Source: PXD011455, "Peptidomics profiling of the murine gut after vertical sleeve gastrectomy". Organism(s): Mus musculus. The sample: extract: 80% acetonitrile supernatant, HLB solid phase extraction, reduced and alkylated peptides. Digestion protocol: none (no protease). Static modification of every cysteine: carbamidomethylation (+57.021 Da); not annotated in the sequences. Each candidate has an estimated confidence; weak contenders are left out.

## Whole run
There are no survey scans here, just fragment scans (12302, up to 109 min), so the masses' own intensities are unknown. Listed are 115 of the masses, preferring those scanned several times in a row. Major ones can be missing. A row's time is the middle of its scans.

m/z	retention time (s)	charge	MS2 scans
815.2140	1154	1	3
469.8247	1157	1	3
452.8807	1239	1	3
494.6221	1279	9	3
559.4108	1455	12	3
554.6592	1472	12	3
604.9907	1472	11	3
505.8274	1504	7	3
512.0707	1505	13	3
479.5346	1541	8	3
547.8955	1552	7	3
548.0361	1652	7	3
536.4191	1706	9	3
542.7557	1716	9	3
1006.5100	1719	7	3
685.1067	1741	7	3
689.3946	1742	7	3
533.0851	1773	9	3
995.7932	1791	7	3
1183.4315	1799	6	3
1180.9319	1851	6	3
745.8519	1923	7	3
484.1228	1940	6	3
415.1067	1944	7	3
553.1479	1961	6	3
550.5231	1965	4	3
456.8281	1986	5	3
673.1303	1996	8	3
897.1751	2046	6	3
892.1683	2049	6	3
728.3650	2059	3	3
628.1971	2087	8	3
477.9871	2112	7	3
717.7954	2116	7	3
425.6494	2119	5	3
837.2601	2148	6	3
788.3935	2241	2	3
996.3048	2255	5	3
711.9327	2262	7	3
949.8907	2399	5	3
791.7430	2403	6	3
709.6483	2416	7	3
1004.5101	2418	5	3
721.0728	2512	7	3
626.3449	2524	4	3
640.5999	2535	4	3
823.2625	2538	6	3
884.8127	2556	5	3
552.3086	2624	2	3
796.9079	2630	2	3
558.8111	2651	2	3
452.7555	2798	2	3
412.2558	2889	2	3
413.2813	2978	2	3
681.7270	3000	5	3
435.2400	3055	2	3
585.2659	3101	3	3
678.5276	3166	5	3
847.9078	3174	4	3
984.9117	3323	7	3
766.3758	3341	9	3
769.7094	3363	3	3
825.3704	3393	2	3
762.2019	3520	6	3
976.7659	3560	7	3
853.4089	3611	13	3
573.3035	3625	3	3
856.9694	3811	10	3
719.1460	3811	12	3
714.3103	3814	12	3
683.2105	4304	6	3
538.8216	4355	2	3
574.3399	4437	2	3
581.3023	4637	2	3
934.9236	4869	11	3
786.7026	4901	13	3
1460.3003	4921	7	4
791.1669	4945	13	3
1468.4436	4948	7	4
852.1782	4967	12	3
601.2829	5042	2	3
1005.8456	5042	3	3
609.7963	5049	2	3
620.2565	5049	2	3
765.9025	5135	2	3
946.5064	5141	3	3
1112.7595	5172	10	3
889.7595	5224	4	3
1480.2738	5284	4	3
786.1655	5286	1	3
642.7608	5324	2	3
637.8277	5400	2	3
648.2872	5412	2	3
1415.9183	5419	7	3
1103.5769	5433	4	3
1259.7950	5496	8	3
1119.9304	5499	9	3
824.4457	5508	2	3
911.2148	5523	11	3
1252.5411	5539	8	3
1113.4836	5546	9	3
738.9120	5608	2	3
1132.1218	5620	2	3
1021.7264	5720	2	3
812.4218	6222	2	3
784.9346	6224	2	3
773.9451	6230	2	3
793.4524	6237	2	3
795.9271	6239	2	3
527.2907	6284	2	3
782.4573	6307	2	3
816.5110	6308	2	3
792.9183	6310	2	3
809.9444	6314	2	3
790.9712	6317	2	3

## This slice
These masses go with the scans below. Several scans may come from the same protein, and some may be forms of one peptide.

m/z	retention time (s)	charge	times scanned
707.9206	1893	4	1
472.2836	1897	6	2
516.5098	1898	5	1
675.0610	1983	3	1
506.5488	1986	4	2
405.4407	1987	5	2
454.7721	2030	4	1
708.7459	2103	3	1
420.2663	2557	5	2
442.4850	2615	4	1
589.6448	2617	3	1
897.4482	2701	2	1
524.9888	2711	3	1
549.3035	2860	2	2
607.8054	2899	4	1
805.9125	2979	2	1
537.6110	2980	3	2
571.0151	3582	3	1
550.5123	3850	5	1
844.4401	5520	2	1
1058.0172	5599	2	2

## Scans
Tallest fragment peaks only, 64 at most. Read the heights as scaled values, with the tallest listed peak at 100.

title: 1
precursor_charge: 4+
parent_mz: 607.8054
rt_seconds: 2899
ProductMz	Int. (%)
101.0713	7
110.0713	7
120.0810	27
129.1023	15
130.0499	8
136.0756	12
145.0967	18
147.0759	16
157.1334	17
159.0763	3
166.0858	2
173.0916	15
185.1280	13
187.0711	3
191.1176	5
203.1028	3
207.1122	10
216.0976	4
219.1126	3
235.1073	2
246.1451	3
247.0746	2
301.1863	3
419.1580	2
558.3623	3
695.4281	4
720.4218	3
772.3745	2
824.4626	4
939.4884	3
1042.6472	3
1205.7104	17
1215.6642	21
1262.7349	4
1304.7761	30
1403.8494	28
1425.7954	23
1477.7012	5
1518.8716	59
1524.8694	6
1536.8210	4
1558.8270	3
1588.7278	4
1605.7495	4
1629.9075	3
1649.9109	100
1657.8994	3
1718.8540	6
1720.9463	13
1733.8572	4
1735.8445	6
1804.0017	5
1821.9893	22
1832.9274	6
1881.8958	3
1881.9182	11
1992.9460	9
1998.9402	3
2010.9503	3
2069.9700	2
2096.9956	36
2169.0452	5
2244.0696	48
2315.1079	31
Rank 1: IAFSQYLQKCSYDEHAKLVQ
Estimated confidence: 99%
Fragment assignments:
| m/z | ion |
|---|---|
| 101.07 | Imm-Q |
| 110.07 | Imm-H |
| 120.08 | Imm-F |
| 130.05 | y1-NH3 |
| 136.08 | Imm-Y |
| 147.08 | y1 |
| 157.13 | a2 |
| 185.13 | b2 |
| 246.15 | y2 |
| 558.36 | y5 |
| 695.43 | y6 |
| 772.37 | y19 3+ |
| 824.46 | y7 |
| 939.49 | y8 |
| 1477.70 | y12 |
| 1588.73 | y13-NH3 |
| 1605.75 | y13 |
| 1718.85 | y14 |
| 1881.92 | y15 |
| 1992.95 | y16-NH3 |
| 2069.97 | b17 |
| 2097.00 | y17 |
| 2244.07 | y18 |
| 2315.11 | y19 |
Probable co-eluting peptide: TAMDVVYALKRQGRTL, charge 3, m/z 608.01; its peaks: b2 173.09, b4 419.16, y9 1042.65, y10 1205.71, y11 1304.78, y12 1403.85, y13 1518.87, y14 1649.91, y15 1720.95

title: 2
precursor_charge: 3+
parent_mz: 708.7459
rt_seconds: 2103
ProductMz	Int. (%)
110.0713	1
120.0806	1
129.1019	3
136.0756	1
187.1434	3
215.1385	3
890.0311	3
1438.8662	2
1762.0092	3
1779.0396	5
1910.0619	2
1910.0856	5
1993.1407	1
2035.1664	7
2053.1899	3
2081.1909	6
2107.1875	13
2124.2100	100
Rank 1: TIMPKDIQLARRIRGERA
Estimated confidence: 60%
Fragment assignments:
| m/z | ion |
|---|---|
| 187.14 | a2 |
| 215.14 | b2 |
| 890.03 | y15 2+ |
| 1438.87 | y12 |
| 1762.01 | y15-NH3 |
| 1779.04 | y15 |
| 1910.09 | y16 |
| 2035.17 | b17 |
| 2124.21 | precursor |

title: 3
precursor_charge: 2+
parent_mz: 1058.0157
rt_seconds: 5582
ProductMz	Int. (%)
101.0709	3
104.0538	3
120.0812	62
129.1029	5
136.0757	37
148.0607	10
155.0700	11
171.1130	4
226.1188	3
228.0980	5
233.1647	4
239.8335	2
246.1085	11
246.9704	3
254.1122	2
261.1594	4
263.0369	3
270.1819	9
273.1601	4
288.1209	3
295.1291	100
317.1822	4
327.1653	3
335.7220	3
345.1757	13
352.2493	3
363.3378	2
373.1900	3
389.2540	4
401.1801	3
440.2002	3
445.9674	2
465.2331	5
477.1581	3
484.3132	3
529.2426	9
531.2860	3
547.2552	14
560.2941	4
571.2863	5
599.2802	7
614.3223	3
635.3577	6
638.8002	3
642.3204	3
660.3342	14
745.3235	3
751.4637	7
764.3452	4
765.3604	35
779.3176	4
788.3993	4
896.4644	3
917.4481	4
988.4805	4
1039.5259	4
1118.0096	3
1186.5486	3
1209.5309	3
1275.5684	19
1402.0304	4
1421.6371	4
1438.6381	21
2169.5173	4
Rank 1: SSAVMALQEASEAYLVGLFE
Estimated confidence: 99%
Fragment assignments:
| m/z | ion |
|---|---|
| 101.07 | Imm-Q |
| 104.05 | Imm-M |
| 120.08 | Imm-F |
| 136.08 | Imm-Y |
| 148.06 | y1 |
| 171.11 | int(AV) |
| 228.10 | b3-H2O |
| 233.16 | int(LF-CO) |
| 246.11 | b3 |
| 261.16 | int(LF) |
| 270.18 | int(LVG) |
| 288.12 | int(EAS) |
| 295.13 | y2 |
| 317.18 | a4 |
| 327.17 | b4-H2O |
| 345.18 | b4 |
| 373.19 | int(AVMA) |
| 465.23 | y4 |
| 529.24 | b6-H2O |
| 547.26 | b6 |
| 642.32 | b7-H2O |
| 660.33 | b7 |
| 788.40 | b8 |
| 917.45 | b9 |
| 988.48 | b10 |
| 1186.55 | b12-H2O |
| 1275.57 | b13 |
| 1421.64 | b14-NH3 |
| 1438.64 | b14 |

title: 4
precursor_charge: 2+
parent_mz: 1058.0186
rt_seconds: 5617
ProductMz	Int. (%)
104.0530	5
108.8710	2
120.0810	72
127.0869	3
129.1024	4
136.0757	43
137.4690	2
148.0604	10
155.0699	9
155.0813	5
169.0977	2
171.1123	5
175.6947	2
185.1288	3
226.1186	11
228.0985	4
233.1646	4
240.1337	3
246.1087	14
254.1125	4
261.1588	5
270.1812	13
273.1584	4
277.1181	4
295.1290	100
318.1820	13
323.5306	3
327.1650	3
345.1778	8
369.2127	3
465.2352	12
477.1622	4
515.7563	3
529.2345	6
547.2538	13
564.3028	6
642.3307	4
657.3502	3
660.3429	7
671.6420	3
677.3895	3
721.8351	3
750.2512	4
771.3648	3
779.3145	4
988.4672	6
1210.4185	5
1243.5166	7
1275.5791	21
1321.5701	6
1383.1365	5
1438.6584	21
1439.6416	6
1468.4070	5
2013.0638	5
Same precursor as scan 3. Recurring here: scan 3's b6, b7, b10, b13, b14, y1, y2 and y4.
Rank 1: SSAVMALQEASEAYLVGLFE
Estimated confidence: 99%
Fragment assignments:
| m/z | ion |
|---|---|
| 104.05 | Imm-M |
| 120.08 | Imm-F |
| 136.08 | Imm-Y |
| 148.06 | y1 |
| 171.11 | int(AV) |
| 185.13 | int(AL) |
| 228.10 | b3-H2O |
| 233.16 | int(LF-CO) |
| 246.11 | b3 |
| 261.16 | int(LF) |
| 270.18 | int(LVG) |
| 277.12 | y2-H2O |
| 295.13 | y2 |
| 318.18 | int(GLF) |
| 327.17 | b4-H2O |
| 345.18 | b4 |
| 465.24 | y4 |
| 547.25 | b6 |
| 564.30 | y5 |
| 642.33 | b7-H2O |
| 660.34 | b7 |
| 677.39 | y6 |
| 771.36 | b8-NH3 |
| 988.47 | b10 |
| 1275.58 | b13 |
| 1438.66 | b14 |

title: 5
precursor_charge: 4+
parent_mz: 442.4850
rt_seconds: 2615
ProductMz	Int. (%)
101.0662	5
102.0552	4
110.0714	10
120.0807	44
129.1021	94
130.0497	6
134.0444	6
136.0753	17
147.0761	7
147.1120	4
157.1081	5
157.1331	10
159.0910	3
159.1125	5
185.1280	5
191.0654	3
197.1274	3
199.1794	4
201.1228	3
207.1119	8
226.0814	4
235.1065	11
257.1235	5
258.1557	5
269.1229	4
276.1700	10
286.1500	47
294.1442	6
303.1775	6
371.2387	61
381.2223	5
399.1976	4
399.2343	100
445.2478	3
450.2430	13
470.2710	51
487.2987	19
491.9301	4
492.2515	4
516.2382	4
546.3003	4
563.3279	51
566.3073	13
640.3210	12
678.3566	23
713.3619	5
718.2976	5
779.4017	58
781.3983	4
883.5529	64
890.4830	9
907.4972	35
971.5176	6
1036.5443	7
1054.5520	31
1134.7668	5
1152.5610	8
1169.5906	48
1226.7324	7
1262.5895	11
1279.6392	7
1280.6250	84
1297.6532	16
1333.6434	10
Rank 1: REIAQDFKTDLRFQ
Estimated confidence: 99%
Fragment assignments:
| m/z | ion |
|---|---|
| 102.06 | Imm-E |
| 120.08 | Imm-F |
| 130.05 | y1-NH3 |
| 147.08 | y1 |
| 157.13 | int(IA-CO) |
| 185.13 | int(IA) |
| 258.16 | a2 |
| 269.12 | b2-NH3 |
| 276.17 | int(FK) |
| 286.15 | b2 |
| 294.14 | y2 |
| 371.24 | a3 |
| 381.22 | b3-H2O |
| 399.23 | b3 |
| 445.25 | y7-H2O 2+ |
| 450.24 | y3 |
| 470.27 | b4 |
| 491.93 | b12 3+ |
| 546.30 | y4-NH3 |
| 563.33 | y4 |
| 640.32 | y10-H2O 2+ |
| 678.36 | y5 |
| 713.36 | b6 |
| 779.40 | y6 |
| 907.50 | y7 |
| 1152.56 | y9-NH3 |
| 1169.59 | y9 |
| 1279.64 | y10-H2O |
| 1280.63 | y10-NH3 |
| 1297.65 | y10 |

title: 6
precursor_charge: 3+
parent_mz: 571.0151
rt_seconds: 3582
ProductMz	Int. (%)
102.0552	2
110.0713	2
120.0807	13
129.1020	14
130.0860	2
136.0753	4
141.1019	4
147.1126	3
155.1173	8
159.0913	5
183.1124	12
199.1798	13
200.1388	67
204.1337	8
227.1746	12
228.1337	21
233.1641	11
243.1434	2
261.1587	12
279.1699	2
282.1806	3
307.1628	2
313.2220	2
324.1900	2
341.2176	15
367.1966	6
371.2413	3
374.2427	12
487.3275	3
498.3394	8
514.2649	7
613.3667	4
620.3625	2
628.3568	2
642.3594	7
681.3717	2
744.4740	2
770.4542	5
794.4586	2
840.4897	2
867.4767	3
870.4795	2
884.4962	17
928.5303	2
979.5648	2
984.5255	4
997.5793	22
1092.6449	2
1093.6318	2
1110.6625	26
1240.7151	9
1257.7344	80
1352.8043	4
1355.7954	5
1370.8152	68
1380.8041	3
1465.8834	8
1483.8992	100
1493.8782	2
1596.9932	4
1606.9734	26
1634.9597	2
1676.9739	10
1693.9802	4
Rank 1: NLLIFLLNKKFYGK
Estimated confidence: 99%
Fragment assignments:
| m/z | ion |
|---|---|
| 120.08 | Imm-F |
| 129.10 | y1-H2O |
| 130.09 | y1-NH3 |
| 136.08 | Imm-Y |
| 147.11 | y1 |
| 199.18 | int(LL-CO) |
| 200.14 | a2 |
| 204.13 | y2 |
| 227.17 | int(LL) |
| 228.13 | b2 |
| 233.16 | int(IF-CO) |
| 243.14 | int(NK) |
| 261.16 | int(IF) |
| 313.22 | a3 |
| 324.19 | b3-NH3 |
| 341.22 | b3 |
| 367.20 | y3 |
| 371.24 | int(NKK) |
| 374.24 | int(LIF) |
| 487.33 | int(LLIF) |
| 514.26 | y4 |
| 642.36 | y5 |
| 770.45 | y6 |
| 867.48 | y7-NH3 |
| 884.50 | y7 |
| 997.58 | y8 |
| 1093.63 | y9-NH3 |
| 1110.66 | y9 |
| 1240.72 | y10-NH3 |
| 1257.73 | y10 |
| 1370.82 | y11 |
| 1483.90 | y12 |
| 1596.99 | y13 |

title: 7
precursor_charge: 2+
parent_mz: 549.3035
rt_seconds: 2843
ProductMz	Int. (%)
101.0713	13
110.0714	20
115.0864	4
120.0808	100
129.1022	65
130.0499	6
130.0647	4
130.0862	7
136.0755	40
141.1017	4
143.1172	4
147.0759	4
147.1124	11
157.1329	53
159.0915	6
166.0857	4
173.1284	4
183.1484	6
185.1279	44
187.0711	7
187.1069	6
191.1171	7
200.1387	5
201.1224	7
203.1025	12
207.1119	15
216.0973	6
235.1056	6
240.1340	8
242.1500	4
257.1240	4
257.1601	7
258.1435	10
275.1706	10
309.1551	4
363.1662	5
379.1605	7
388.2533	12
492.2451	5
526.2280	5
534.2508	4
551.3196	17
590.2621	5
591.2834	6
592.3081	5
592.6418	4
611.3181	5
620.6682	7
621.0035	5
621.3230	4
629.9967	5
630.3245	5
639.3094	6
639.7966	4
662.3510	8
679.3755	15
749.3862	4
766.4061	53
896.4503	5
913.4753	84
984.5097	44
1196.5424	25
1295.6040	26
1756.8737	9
Against scan 1, this peptide measures about 1330.60 Da lighter. Recurring here: scan 1's b2. Shifted by that mass: scan 1's y14 to 388.25 (y3 here), y15 to 551.32 (y4 here), y17 to 766.41 (y6 here), y18 to 913.48 (y7 here), y19 to 984.51 (y8 here).
Rank 1: IAFSQYLQK
Estimated confidence: 99%
Fragment assignments:
| m/z | ion |
|---|---|
| 101.07 | Imm-Q |
| 120.08 | Imm-F |
| 129.10 | y1-H2O |
| 130.09 | y1-NH3 |
| 136.08 | Imm-Y |
| 147.11 | y1 |
| 157.13 | a2 |
| 185.13 | b2 |
| 207.11 | int(FS-CO) |
| 216.10 | int(SQ) |
| 235.11 | int(FS) |
| 242.15 | int(LQ) |
| 257.16 | y2-H2O |
| 258.14 | y2-NH3 |
| 275.17 | y2 |
| 363.17 | int(FSQ) |
| 379.16 | int(SQY) |
| 388.25 | y3 |
| 492.25 | int(SQYL) |
| 526.23 | int(FSQY) |
| 551.32 | y4 |
| 662.35 | y5-NH3 |
| 679.38 | y5 |
| 749.39 | y6-NH3 |
| 766.41 | y6 |
| 896.45 | y7-NH3 |
| 913.48 | y7 |
| 984.51 | y8 |

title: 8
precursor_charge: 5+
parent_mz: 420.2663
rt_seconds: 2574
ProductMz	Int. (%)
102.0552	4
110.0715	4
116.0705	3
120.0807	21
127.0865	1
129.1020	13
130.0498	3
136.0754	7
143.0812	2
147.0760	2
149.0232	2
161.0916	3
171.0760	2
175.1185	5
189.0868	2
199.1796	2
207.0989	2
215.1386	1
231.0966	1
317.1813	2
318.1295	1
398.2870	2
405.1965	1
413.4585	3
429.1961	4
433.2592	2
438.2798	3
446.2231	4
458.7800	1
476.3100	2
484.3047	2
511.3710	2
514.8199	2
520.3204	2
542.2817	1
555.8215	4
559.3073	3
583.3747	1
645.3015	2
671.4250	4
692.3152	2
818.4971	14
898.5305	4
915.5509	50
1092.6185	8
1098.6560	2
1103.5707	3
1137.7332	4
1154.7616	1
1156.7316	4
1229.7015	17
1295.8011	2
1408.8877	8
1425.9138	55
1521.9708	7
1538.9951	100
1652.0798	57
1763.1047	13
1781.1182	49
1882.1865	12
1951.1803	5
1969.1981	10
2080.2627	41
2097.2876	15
Rank 1: KSTELLIRKLPFQRLVR
Estimated confidence: 99%
Fragment assignments:
| m/z | ion |
|---|---|
| 102.06 | Imm-E |
| 120.08 | Imm-F |
| 161.09 | int(ST-CO) |
| 171.08 | int(ST-H2O) |
| 175.12 | y1 |
| 189.09 | int(ST) |
| 231.10 | int(TE) |
| 317.18 | b3 |
| 318.13 | int(STE) |
| 398.29 | int(IRK) |
| 429.20 | b4-NH3 |
| 438.28 | y10 3+ |
| 446.22 | b4 |
| 511.37 | int(LIRK) |
| 514.82 | y8 2+ |
| 542.28 | b5-NH3 |
| 559.31 | b5 |
| 671.43 | y5 |
| 818.50 | y6 |
| 898.53 | y7-NH3 |
| 915.55 | y7 |
| 1156.73 | y9 |
| 1295.80 | y10-NH3 |
| 1425.91 | y11 |
| 1521.97 | y12-NH3 |
| 1539.00 | y12 |
| 1652.08 | y13 |
| 1763.10 | y14-H2O |
| 1781.12 | y14 |
| 1951.18 | y16-H2O |
| 1969.20 | y16 |
| 2097.29 | precursor |

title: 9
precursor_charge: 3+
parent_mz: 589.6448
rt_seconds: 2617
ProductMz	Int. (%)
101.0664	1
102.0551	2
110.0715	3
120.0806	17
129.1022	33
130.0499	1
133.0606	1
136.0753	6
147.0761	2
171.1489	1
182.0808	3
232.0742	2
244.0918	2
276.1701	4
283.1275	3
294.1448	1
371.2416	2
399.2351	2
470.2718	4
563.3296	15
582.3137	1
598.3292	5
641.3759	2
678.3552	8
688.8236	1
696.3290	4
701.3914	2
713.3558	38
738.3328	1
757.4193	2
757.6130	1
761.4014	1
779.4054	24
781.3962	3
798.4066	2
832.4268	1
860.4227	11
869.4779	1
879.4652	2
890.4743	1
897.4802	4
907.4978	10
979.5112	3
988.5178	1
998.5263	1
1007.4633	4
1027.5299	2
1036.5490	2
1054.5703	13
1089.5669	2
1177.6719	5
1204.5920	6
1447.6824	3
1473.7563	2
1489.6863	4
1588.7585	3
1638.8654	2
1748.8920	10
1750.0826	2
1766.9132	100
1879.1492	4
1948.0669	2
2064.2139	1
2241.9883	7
The same neutral mass as scan 5, at another charge and at about the same time. The peaks in common include scan 5's b4, b6, y1, y2, y4, y5, y6 and y7.
Rank 1: REIAQDFKTDLRFQ
Estimated confidence: 99%
Fragment assignments:
| m/z | ion |
|---|---|
| 102.06 | Imm-E |
| 120.08 | Imm-F |
| 130.05 | y1-NH3 |
| 147.08 | y1 |
| 244.09 | int(QD) |
| 276.17 | int(FK) |
| 294.14 | y2 |
| 371.24 | a3 |
| 399.24 | b3 |
| 470.27 | b4 |
| 563.33 | y4 |
| 598.33 | b5 |
| 678.36 | y5 |
| 696.33 | b6-NH3 |
| 713.36 | b6 |
| 779.41 | y6 |
| 832.43 | a7 |
| 860.42 | b7 |
| 890.47 | y7-NH3 |
| 907.50 | y7 |
| 988.52 | b8 |
| 1036.55 | y8-H2O |
| 1054.57 | y8 |
| 1089.57 | b9 |
| 1204.59 | b10 |
| 1766.91 | precursor |

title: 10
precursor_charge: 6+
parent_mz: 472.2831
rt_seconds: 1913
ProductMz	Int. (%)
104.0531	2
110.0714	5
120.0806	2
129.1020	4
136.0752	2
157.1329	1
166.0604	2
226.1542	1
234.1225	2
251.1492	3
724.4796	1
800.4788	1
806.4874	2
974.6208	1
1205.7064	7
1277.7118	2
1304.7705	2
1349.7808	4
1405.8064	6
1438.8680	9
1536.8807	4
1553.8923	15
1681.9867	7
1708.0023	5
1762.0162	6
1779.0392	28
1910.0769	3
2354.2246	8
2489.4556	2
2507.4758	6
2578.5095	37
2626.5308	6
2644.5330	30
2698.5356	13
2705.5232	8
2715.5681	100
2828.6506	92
Rank 1: IHAKRVTIMPKDIQLARRIRGERA
Estimated confidence: 90%
Fragment assignments:
| m/z | ion |
|---|---|
| 104.05 | Imm-M |
| 110.07 | Imm-H |
| 226.15 | int(PK) |
| 251.15 | b2 |
| 1349.78 | y23-NH3 2+ |
| 1438.87 | y12 |
| 1553.89 | y13 |
| 1681.99 | y14 |
| 1762.02 | y15-NH3 |
| 1779.04 | y15 |
| 1910.08 | y16 |
| 2489.46 | y21-H2O |
| 2507.48 | y21 |
| 2578.51 | y22 |
| 2698.54 | y23-NH3 |
| 2715.57 | y23 |
| 2828.65 | precursor |

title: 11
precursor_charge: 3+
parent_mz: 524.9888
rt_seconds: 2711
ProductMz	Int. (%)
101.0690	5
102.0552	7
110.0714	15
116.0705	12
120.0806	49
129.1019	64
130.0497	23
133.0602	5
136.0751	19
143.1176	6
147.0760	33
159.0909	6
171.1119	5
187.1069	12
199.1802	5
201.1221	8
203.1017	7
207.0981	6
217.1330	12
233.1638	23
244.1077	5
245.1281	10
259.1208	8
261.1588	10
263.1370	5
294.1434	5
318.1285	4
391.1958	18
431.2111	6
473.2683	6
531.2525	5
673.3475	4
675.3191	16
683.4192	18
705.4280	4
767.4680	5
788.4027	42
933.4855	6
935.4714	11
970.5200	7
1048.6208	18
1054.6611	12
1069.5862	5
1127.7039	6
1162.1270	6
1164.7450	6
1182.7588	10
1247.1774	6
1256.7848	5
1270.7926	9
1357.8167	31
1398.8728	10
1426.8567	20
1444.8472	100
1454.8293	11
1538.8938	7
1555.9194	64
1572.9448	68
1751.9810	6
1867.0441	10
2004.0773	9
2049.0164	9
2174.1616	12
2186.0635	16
Against scan 8, this peptide measures about 524.35 Da lighter. Shifted by that mass: scan 8's y5 to 147.08 (y1 here), y6 to 294.14 (y2 here), y7 to 391.20 (y3 here), y16 to 1444.85 (y12 here).
Rank 1: KSTELLIRKLPFQ
Estimated confidence: 99%
Fragment assignments:
| m/z | ion |
|---|---|
| 101.07 | Imm-Q |
| 102.06 | Imm-E |
| 120.08 | Imm-F |
| 130.05 | y1-NH3 |
| 147.08 | y1 |
| 294.14 | y2 |
| 318.13 | int(STE) |
| 391.20 | y3 |
| 431.21 | int(STEL) |
| 705.43 | b12-NH3 2+ |
| 767.47 | b7-H2O |
| 1164.75 | b10-H2O |
| 1182.76 | b10 |
| 1357.82 | y11 |
| 1444.85 | y12 |
| 1572.94 | precursor |

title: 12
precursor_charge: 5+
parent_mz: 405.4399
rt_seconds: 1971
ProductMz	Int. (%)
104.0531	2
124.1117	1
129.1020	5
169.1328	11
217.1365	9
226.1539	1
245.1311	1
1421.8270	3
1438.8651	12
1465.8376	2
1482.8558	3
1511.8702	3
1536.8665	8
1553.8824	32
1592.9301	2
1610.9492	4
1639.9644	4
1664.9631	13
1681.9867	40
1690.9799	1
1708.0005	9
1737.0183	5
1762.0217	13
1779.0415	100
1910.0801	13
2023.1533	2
Compared with scan 10, this peptide measures about 805.49 Da lighter. Recurring here: scan 10's y12, y13, y14, y15 and y16.
Rank 1: IMPKDIQLARRIRGERA
Estimated confidence: 90%
Fragment assignments:
| m/z | ion |
|---|---|
| 104.05 | Imm-M |
| 217.14 | a2 |
| 226.15 | int(PK) |
| 245.13 | b2 |
| 1421.83 | y12-NH3 |
| 1438.87 | y12 |
| 1536.87 | y13-NH3 |
| 1553.88 | y13 |
| 1664.96 | y14-NH3 |
| 1681.99 | y14 |
| 1762.02 | y15-NH3 |
| 1779.04 | y15 |
| 1910.08 | y16 |
| 2023.15 | precursor |

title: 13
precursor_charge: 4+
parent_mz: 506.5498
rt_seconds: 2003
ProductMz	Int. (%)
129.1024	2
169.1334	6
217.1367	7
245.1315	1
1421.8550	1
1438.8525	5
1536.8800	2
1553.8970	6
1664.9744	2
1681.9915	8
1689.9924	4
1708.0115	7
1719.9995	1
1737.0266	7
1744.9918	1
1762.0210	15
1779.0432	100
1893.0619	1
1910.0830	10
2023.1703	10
The same neutral mass as scan 12, in a different charge state. The peaks in common include scan 12's b2, y13, y14, y15 and y16.
Rank 1: IMPKDIQLARRIRGERA
Estimated confidence: 90%
Fragment assignments:
| m/z | ion |
|---|---|
| 217.14 | a2 |
| 245.13 | b2 |
| 1421.86 | y12-NH3 |
| 1536.88 | y13-NH3 |
| 1553.90 | y13 |
| 1664.97 | y14-NH3 |
| 1681.99 | y14 |
| 1762.02 | y15-NH3 |
| 1779.04 | y15 |
| 1893.06 | y16-NH3 |
| 1910.08 | y16 |
| 2023.17 | precursor |

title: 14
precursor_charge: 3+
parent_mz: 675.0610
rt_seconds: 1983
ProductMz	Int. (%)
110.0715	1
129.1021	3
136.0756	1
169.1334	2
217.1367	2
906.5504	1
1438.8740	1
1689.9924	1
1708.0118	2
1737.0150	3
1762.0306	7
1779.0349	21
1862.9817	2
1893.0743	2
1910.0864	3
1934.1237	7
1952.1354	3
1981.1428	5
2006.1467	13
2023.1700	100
Same neutral mass as scan 12, at another charge and at about the same time. The peaks in common include that scan's y12, y15 and y16.
Rank 1: IMPKDIQLARRIRGERA
Estimated confidence: 90%
Fragment assignments:
| m/z | ion |
|---|---|
| 217.14 | a2 |
| 1438.87 | y12 |
| 1762.03 | y15-NH3 |
| 1779.03 | y15 |
| 1893.07 | y16-NH3 |
| 1910.09 | y16 |
| 1934.12 | b16 |
| 2023.17 | precursor |

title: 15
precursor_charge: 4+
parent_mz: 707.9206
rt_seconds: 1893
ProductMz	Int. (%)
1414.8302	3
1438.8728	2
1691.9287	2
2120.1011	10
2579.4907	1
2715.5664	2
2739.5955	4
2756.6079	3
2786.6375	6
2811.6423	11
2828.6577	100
Relative to scan 14, this peptide measures about 805.49 Da heavier. Shared peaks include scan 14's y12. Moved by the same mass: scan 14's b16 to 2739.60 (b23 here), y16 to 2715.57 (y23 here).
Rank 1: IHAKRVTIMPKDIQLARRIRGERA
Estimated confidence: 60%
Fragment assignments:
| m/z | ion |
|---|---|
| 1414.83 | precursor 2+ |
| 1438.87 | y12 |
| 2715.57 | y23 |
| 2739.60 | b23 |
| 2828.66 | precursor |

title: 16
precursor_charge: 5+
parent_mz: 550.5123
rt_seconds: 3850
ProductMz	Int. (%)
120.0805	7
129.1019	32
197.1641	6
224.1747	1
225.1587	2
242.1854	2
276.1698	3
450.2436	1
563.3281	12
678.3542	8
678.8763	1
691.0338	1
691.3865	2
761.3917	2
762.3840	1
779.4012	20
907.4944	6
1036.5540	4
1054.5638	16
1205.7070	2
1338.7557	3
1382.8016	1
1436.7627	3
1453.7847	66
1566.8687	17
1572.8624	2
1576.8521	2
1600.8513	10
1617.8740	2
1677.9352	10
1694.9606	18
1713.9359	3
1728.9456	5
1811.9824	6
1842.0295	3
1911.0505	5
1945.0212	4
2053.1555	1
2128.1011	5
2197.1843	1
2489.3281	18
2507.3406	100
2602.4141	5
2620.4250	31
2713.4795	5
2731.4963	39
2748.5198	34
Against scan 9, the neutral mass is about 981.61 Da heavier. Recurring here: that scan's y4, y5, y6, y7 and y8. Moved by the same mass: that scan's b6 to 1694.96 (b14 here), b7 to 1842.03 (b15 here).
Rank 1: KLPFQRLVREIAQDFKTDLRFQ
Estimated confidence: 90%
Fragment assignments:
| m/z | ion |
|---|---|
| 120.08 | Imm-F |
| 224.17 | b2-H2O |
| 225.16 | b2-NH3 |
| 242.19 | b2 |
| 276.17 | int(FK) |
| 450.24 | y3 |
| 563.33 | y4 |
| 678.35 | y5 |
| 761.39 | y6-H2O |
| 779.40 | y6 |
| 907.49 | y7 |
| 1036.55 | y8-H2O |
| 1054.56 | y8 |
| 1677.94 | b14-NH3 |
| 1694.96 | b14 |
| 1842.03 | b15 |
| 2053.16 | b17-H2O |
| 2489.33 | y20-H2O |
| 2507.34 | y20 |
| 2620.43 | y21 |
| 2748.52 | precursor |

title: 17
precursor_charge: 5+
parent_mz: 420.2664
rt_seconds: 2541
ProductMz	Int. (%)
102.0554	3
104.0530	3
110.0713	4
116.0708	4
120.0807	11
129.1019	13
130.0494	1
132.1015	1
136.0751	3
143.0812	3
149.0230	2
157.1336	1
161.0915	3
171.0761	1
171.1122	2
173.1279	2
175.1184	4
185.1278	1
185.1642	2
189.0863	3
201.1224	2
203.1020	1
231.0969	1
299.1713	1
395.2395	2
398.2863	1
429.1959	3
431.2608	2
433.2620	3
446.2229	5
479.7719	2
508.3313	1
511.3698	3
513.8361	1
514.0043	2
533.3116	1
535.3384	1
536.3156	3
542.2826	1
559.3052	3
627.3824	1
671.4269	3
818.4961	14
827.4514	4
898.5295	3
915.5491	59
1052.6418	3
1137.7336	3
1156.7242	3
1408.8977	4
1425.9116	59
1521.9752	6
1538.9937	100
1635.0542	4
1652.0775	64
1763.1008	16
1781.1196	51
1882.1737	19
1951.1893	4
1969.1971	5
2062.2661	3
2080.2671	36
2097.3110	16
The same precursor as scan 8. Shared peaks include that scan's y6, y7, y9, y11, y12, y13, y14 and y16.
Rank 1: KSTELLIRKLPFQRLVR
Estimated confidence: 99%
Fragment assignments:
| m/z | ion |
|---|---|
| 102.06 | Imm-E |
| 120.08 | Imm-F |
| 161.09 | int(ST-CO) |
| 171.08 | int(ST-H2O) |
| 175.12 | y1 |
| 189.09 | int(ST) |
| 203.10 | int(TE-CO) |
| 231.10 | int(TE) |
| 299.17 | b3-H2O |
| 398.29 | int(IRK) |
| 429.20 | b4-NH3 |
| 446.22 | b4 |
| 511.37 | int(LIRK) |
| 535.34 | b9 2+ |
| 542.28 | b5-NH3 |
| 559.31 | b5 |
| 671.43 | y5 |
| 818.50 | y6 |
| 898.53 | y7-NH3 |
| 915.55 | y7 |
| 1052.64 | b9-NH3 |
| 1156.72 | y9 |
| 1425.91 | y11 |
| 1521.98 | y12-NH3 |
| 1538.99 | y12 |
| 1635.05 | y13-NH3 |
| 1652.08 | y13 |
| 1763.10 | y14-H2O |
| 1781.12 | y14 |
| 1882.17 | y15 |
| 1951.19 | y16-H2O |
| 1969.20 | y16 |

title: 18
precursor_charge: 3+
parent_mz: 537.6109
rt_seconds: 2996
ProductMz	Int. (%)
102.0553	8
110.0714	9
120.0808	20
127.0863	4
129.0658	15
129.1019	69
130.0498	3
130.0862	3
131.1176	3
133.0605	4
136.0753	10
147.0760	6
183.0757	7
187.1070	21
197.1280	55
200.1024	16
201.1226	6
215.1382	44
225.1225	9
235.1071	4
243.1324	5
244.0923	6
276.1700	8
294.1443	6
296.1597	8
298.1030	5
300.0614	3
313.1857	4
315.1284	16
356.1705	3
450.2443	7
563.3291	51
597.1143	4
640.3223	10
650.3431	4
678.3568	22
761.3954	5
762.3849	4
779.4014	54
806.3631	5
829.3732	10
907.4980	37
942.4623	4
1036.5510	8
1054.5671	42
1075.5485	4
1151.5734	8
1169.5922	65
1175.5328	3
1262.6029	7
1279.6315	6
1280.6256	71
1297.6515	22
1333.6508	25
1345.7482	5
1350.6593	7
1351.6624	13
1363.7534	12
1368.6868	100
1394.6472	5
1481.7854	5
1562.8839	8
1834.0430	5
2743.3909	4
Relative to scan 5, this peptide measures about 156.10 Da lighter. The peaks in common include scan 5's y2, y3, y4, y5, y6, y7, y9 and y10. Moved by the same mass: scan 5's b3 to 243.13 (b2 here).
Rank 1: EIAQDFKTDLRFQ
Estimated confidence: 99%
Fragment assignments:
| m/z | ion |
|---|---|
| 102.06 | a1 |
| 120.08 | Imm-F |
| 129.07 | y1-H2O |
| 130.05 | y1-NH3 |
| 147.08 | y1 |
| 200.10 | int(AQ) |
| 215.14 | a2 |
| 225.12 | b2-H2O |
| 243.13 | b2 |
| 244.09 | int(QD) |
| 276.17 | int(FK) |
| 294.14 | y2 |
| 296.16 | b3-H2O |
| 313.19 | int(IAQ) |
| 315.13 | int(AQD) |
| 450.24 | y3 |
| 563.33 | y4 |
| 640.32 | y10-H2O 2+ |
| 650.34 | b11-H2O 2+ |
| 678.36 | y5 |
| 761.40 | y6-H2O |
| 779.40 | y6 |
| 907.50 | y7 |
| 1036.55 | y8-H2O |
| 1054.57 | y8 |
| 1151.57 | y9-H2O |
| 1169.59 | y9 |
| 1279.63 | y10-H2O |
| 1280.63 | y10-NH3 |
| 1297.65 | y10 |
| 1351.66 | y11-NH3 |
| 1368.69 | y11 |
| 1481.79 | y12 |

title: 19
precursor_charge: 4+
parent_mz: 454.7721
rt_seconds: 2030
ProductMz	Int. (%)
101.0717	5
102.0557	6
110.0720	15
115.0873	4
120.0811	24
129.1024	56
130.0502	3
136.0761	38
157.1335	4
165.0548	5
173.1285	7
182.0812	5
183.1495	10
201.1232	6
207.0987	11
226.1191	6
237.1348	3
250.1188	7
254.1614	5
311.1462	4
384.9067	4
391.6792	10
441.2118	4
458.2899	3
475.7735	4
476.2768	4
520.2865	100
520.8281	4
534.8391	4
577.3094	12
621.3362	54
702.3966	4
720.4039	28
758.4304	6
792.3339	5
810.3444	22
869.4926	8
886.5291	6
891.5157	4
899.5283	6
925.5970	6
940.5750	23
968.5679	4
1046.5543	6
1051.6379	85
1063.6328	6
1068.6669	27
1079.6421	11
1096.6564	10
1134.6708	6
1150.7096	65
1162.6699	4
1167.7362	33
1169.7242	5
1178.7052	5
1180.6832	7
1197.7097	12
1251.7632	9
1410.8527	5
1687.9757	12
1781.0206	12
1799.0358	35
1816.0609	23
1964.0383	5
Rank 1: KNYPRVKPIVTPRFT
Estimated confidence: 99%
Fragment assignments:
| m/z | ion |
|---|---|
| 102.06 | y1-H2O |
| 120.08 | Imm-F |
| 136.08 | Imm-Y |
| 226.12 | b2-NH3 |
| 520.29 | y4 |
| 621.34 | y5 |
| 702.40 | y6-H2O |
| 720.40 | y6 |
| 758.43 | b6 |
| 869.49 | b7-NH3 |
| 886.53 | b7 |
| 1068.67 | a9 |
| 1079.64 | b9-NH3 |
| 1096.66 | b9 |
| 1178.71 | b10-NH3 |
| 1410.85 | y12 |
| 1687.98 | y14 |
| 1816.06 | precursor |

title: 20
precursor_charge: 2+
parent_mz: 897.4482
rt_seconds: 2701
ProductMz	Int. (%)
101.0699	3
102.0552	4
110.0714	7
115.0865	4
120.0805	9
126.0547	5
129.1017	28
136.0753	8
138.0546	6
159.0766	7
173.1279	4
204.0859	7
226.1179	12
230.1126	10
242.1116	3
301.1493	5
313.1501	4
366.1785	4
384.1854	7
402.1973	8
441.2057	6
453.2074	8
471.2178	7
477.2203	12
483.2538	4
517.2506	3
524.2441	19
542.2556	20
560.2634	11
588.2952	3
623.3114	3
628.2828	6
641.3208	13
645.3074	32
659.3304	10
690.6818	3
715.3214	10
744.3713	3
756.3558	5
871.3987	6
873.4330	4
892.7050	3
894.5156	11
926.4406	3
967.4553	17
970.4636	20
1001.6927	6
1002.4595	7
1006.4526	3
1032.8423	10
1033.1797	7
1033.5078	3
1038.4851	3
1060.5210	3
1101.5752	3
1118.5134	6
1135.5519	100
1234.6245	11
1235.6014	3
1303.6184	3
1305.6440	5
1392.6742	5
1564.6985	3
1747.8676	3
Rank 1: SAAATSAVPAPNHQPEVF
Estimated confidence: 99%
Fragment assignments:
| m/z | ion |
|---|---|
| 101.07 | Imm-Q |
| 102.06 | Imm-E |
| 110.07 | Imm-H |
| 120.08 | Imm-F |
| 159.08 | b2 |
| 226.12 | int(QP) |
| 230.11 | b3 |
| 301.15 | b4 |
| 384.19 | b5-H2O |
| 402.20 | b5 |
| 471.22 | b6-H2O |
| 477.22 | int(PNHQ) |
| 517.25 | int(PAPNH) |
| 542.26 | b7-H2O |
| 560.26 | b7 |
| 588.30 | b13 2+ |
| 641.32 | b8-H2O |
| 645.31 | int(PAPNHQ) |
| 659.33 | b8 |
| 756.36 | y6 |
| 967.46 | y8 |
| 1038.49 | y9 |
| 1118.51 | y10-NH3 |
| 1135.55 | y10 |
| 1234.62 | y11 |
| 1303.62 | b14 |
| 1305.64 | y12 |
| 1392.67 | y13 |

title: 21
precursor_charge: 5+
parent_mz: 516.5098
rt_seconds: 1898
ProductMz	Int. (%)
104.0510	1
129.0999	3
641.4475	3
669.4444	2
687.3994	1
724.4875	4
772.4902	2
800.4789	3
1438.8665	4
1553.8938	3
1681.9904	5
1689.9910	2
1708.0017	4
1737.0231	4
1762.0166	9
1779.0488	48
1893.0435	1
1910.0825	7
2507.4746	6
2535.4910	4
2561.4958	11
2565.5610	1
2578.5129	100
Relative to scan 10, the neutral mass is about 250.14 Da lighter. Recurring here: that scan's y12, y13, y14, y15, y16 and y21.
Rank 1: AKRVTIMPKDIQLARRIRGERA
Estimated confidence: 90%
Fragment assignments:
| m/z | ion |
|---|---|
| 104.05 | Imm-M |
| 641.45 | a6 |
| 669.44 | b6 |
| 800.48 | b7 |
| 1438.87 | y12 |
| 1553.89 | y13 |
| 1681.99 | y14 |
| 1762.02 | y15-NH3 |
| 1779.05 | y15 |
| 1893.04 | y16-NH3 |
| 1910.08 | y16 |
| 2507.47 | y21 |
| 2578.51 | precursor |

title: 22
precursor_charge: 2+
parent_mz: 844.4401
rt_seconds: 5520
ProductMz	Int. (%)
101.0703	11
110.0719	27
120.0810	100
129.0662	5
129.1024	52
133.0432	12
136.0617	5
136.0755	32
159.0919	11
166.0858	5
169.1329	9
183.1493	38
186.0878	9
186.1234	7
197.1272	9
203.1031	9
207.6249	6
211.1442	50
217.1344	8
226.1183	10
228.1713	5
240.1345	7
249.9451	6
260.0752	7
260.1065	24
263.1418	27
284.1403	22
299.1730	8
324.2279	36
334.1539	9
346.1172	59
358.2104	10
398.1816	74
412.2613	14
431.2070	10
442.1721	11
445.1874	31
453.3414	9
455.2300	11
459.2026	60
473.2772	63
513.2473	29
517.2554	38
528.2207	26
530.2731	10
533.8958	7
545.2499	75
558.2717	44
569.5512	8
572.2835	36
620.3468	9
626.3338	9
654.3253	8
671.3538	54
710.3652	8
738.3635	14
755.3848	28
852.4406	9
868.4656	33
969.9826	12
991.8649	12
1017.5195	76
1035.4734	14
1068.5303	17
Rank 1: VCGQIIPWNFPLLM
Estimated confidence: 99%
Fragment assignments:
| m/z | ion |
|---|---|
| 101.07 | Imm-Q |
| 120.08 | Imm-F |
| 133.04 | Imm-C(cam) |
| 159.09 | Imm-W |
| 260.11 | b2 |
| 263.14 | y2 |
| 299.17 | int(GQI) |
| 324.23 | int(IIP) |
| 346.12 | int(CGQ) |
| 358.21 | int(FPL) |
| 398.18 | int(PWN) |
| 445.19 | b4 |
| 459.20 | int(CGQI) |
| 473.28 | y4 |
| 530.27 | a5 |
| 545.25 | int(PWNF) |
| 558.27 | b5 |
| 620.35 | y5 |
| 654.33 | b6-NH3 |
| 671.35 | b6 |
| 755.38 | int(PWNFPL) |
| 1017.52 | y8 |
| 1068.53 | b9 |

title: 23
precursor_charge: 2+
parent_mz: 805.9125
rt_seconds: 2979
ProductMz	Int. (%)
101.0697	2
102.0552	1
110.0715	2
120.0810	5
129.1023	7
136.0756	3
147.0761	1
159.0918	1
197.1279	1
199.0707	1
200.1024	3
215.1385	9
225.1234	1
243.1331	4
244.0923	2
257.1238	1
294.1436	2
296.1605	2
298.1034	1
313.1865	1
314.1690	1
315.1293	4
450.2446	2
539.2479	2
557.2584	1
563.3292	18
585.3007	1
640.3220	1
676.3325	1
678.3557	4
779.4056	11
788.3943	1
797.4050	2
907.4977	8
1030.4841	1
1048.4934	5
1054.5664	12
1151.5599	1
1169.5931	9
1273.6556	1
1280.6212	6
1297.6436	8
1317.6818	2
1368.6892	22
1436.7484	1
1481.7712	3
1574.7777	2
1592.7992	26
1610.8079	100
Same neutral mass as scan 18, in a different charge state and at about the same time. The peaks in common include scan 18's y5, y6, y7, y8, y9, y10, y11 and y12.
Rank 1: EIAQDFKTDLRFQ
Estimated confidence: 99%
Fragment assignments:
| m/z | ion |
|---|---|
| 101.07 | Imm-Q |
| 102.06 | a1 |
| 120.08 | Imm-F |
| 147.08 | y1 |
| 200.10 | int(AQ) |
| 215.14 | a2 |
| 225.12 | b2-H2O |
| 243.13 | b2 |
| 244.09 | int(QD) |
| 294.14 | y2 |
| 296.16 | b3-H2O |
| 313.19 | int(IAQ) |
| 314.17 | b3 |
| 315.13 | int(AQD) |
| 450.24 | y3 |
| 539.25 | b5-H2O |
| 557.26 | b5 |
| 563.33 | y4 |
| 585.30 | y9 2+ |
| 640.32 | y10-H2O 2+ |
| 676.33 | y11-NH3 2+ |
| 678.36 | y5 |
| 779.41 | y6 |
| 797.41 | precursor-NH3 2+ |
| 907.50 | y7 |
| 1030.48 | b9-H2O |
| 1048.49 | b9 |
| 1054.57 | y8 |
| 1169.59 | y9 |
| 1280.62 | y10-NH3 |
| 1297.64 | y10 |
| 1317.68 | b11 |
| 1368.69 | y11 |
| 1481.77 | y12 |
| 1610.81 | precursor |

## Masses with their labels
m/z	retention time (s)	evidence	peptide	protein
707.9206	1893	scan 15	IHAKRVTIMPKDIQLARRIRGERA (uncertain)	H3c2 (or a close relative), if the peptide is right
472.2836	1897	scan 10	IHAKRVTIMPKDIQLARRIRGERA	H3c2 (or a close relative)
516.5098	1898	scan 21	AKRVTIMPKDIQLARRIRGERA	H3c2 (or a close relative)
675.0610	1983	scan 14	IMPKDIQLARRIRGERA	H3c2 (or a close relative)
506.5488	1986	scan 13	IMPKDIQLARRIRGERA	H3c2 (or a close relative)
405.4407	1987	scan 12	IMPKDIQLARRIRGERA	H3c2 (or a close relative)
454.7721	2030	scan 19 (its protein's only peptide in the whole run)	KNYPRVKPIVTPRFT	Gda (rests on one peptide)
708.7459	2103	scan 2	TIMPKDIQLARRIRGERA (uncertain)	H3c2 (or a close relative), if the peptide is right
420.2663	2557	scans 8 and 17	KSTELLIRKLPFQRLVR	H3c2 (or a close relative)
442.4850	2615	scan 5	REIAQDFKTDLRFQ	H3c2 (or a close relative)
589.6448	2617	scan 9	REIAQDFKTDLRFQ	H3c2 (or a close relative)
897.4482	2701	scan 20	SAAATSAVPAPNHQPEVF	Aldh2
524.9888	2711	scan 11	KSTELLIRKLPFQ	H3c2 (or a close relative)
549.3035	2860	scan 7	IAFSQYLQK	Alb
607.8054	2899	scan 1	IAFSQYLQKCSYDEHAKLVQ	Alb
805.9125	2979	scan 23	EIAQDFKTDLRFQ	H3c2 (or a close relative)
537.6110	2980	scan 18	EIAQDFKTDLRFQ	H3c2 (or a close relative)
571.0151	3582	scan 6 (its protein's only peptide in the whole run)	NLLIFLLNKKFYGK	Iqgap1 (rests on one peptide)
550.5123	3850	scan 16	KLPFQRLVREIAQDFKTDLRFQ	H3c2 (or a close relative)
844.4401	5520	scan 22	VCGQIIPWNFPLLM	Aldh2 (or a close relative)
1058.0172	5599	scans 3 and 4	SSAVMALQEASEAYLVGLFE	H3c2

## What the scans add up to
- Scans 1 and 7: 2 peptides of Albumin (Alb, P07724). These scans cover residues 49-68 of its 608 residues.
- Scans 3, 4, 5, 8, 9, 10, 11, 12, 13, 14, 16, 17, 18, 21 and 23: 9 peptides of Histone H3.2 (H3c2, P84228). These scans cover residues 57-106 and 113-136 of its 136 residues. 8 of the peptides could also come from a close relative. Scans 2 and 15 may belong here too.
- Scans 20 and 22: 2 peptides of Aldehyde dehydrogenase, mitochondrial (Aldh2, P47738). These scans cover residues 20-37 and 180-193 of its 519 residues. 1 of the peptides could also come from a close relative.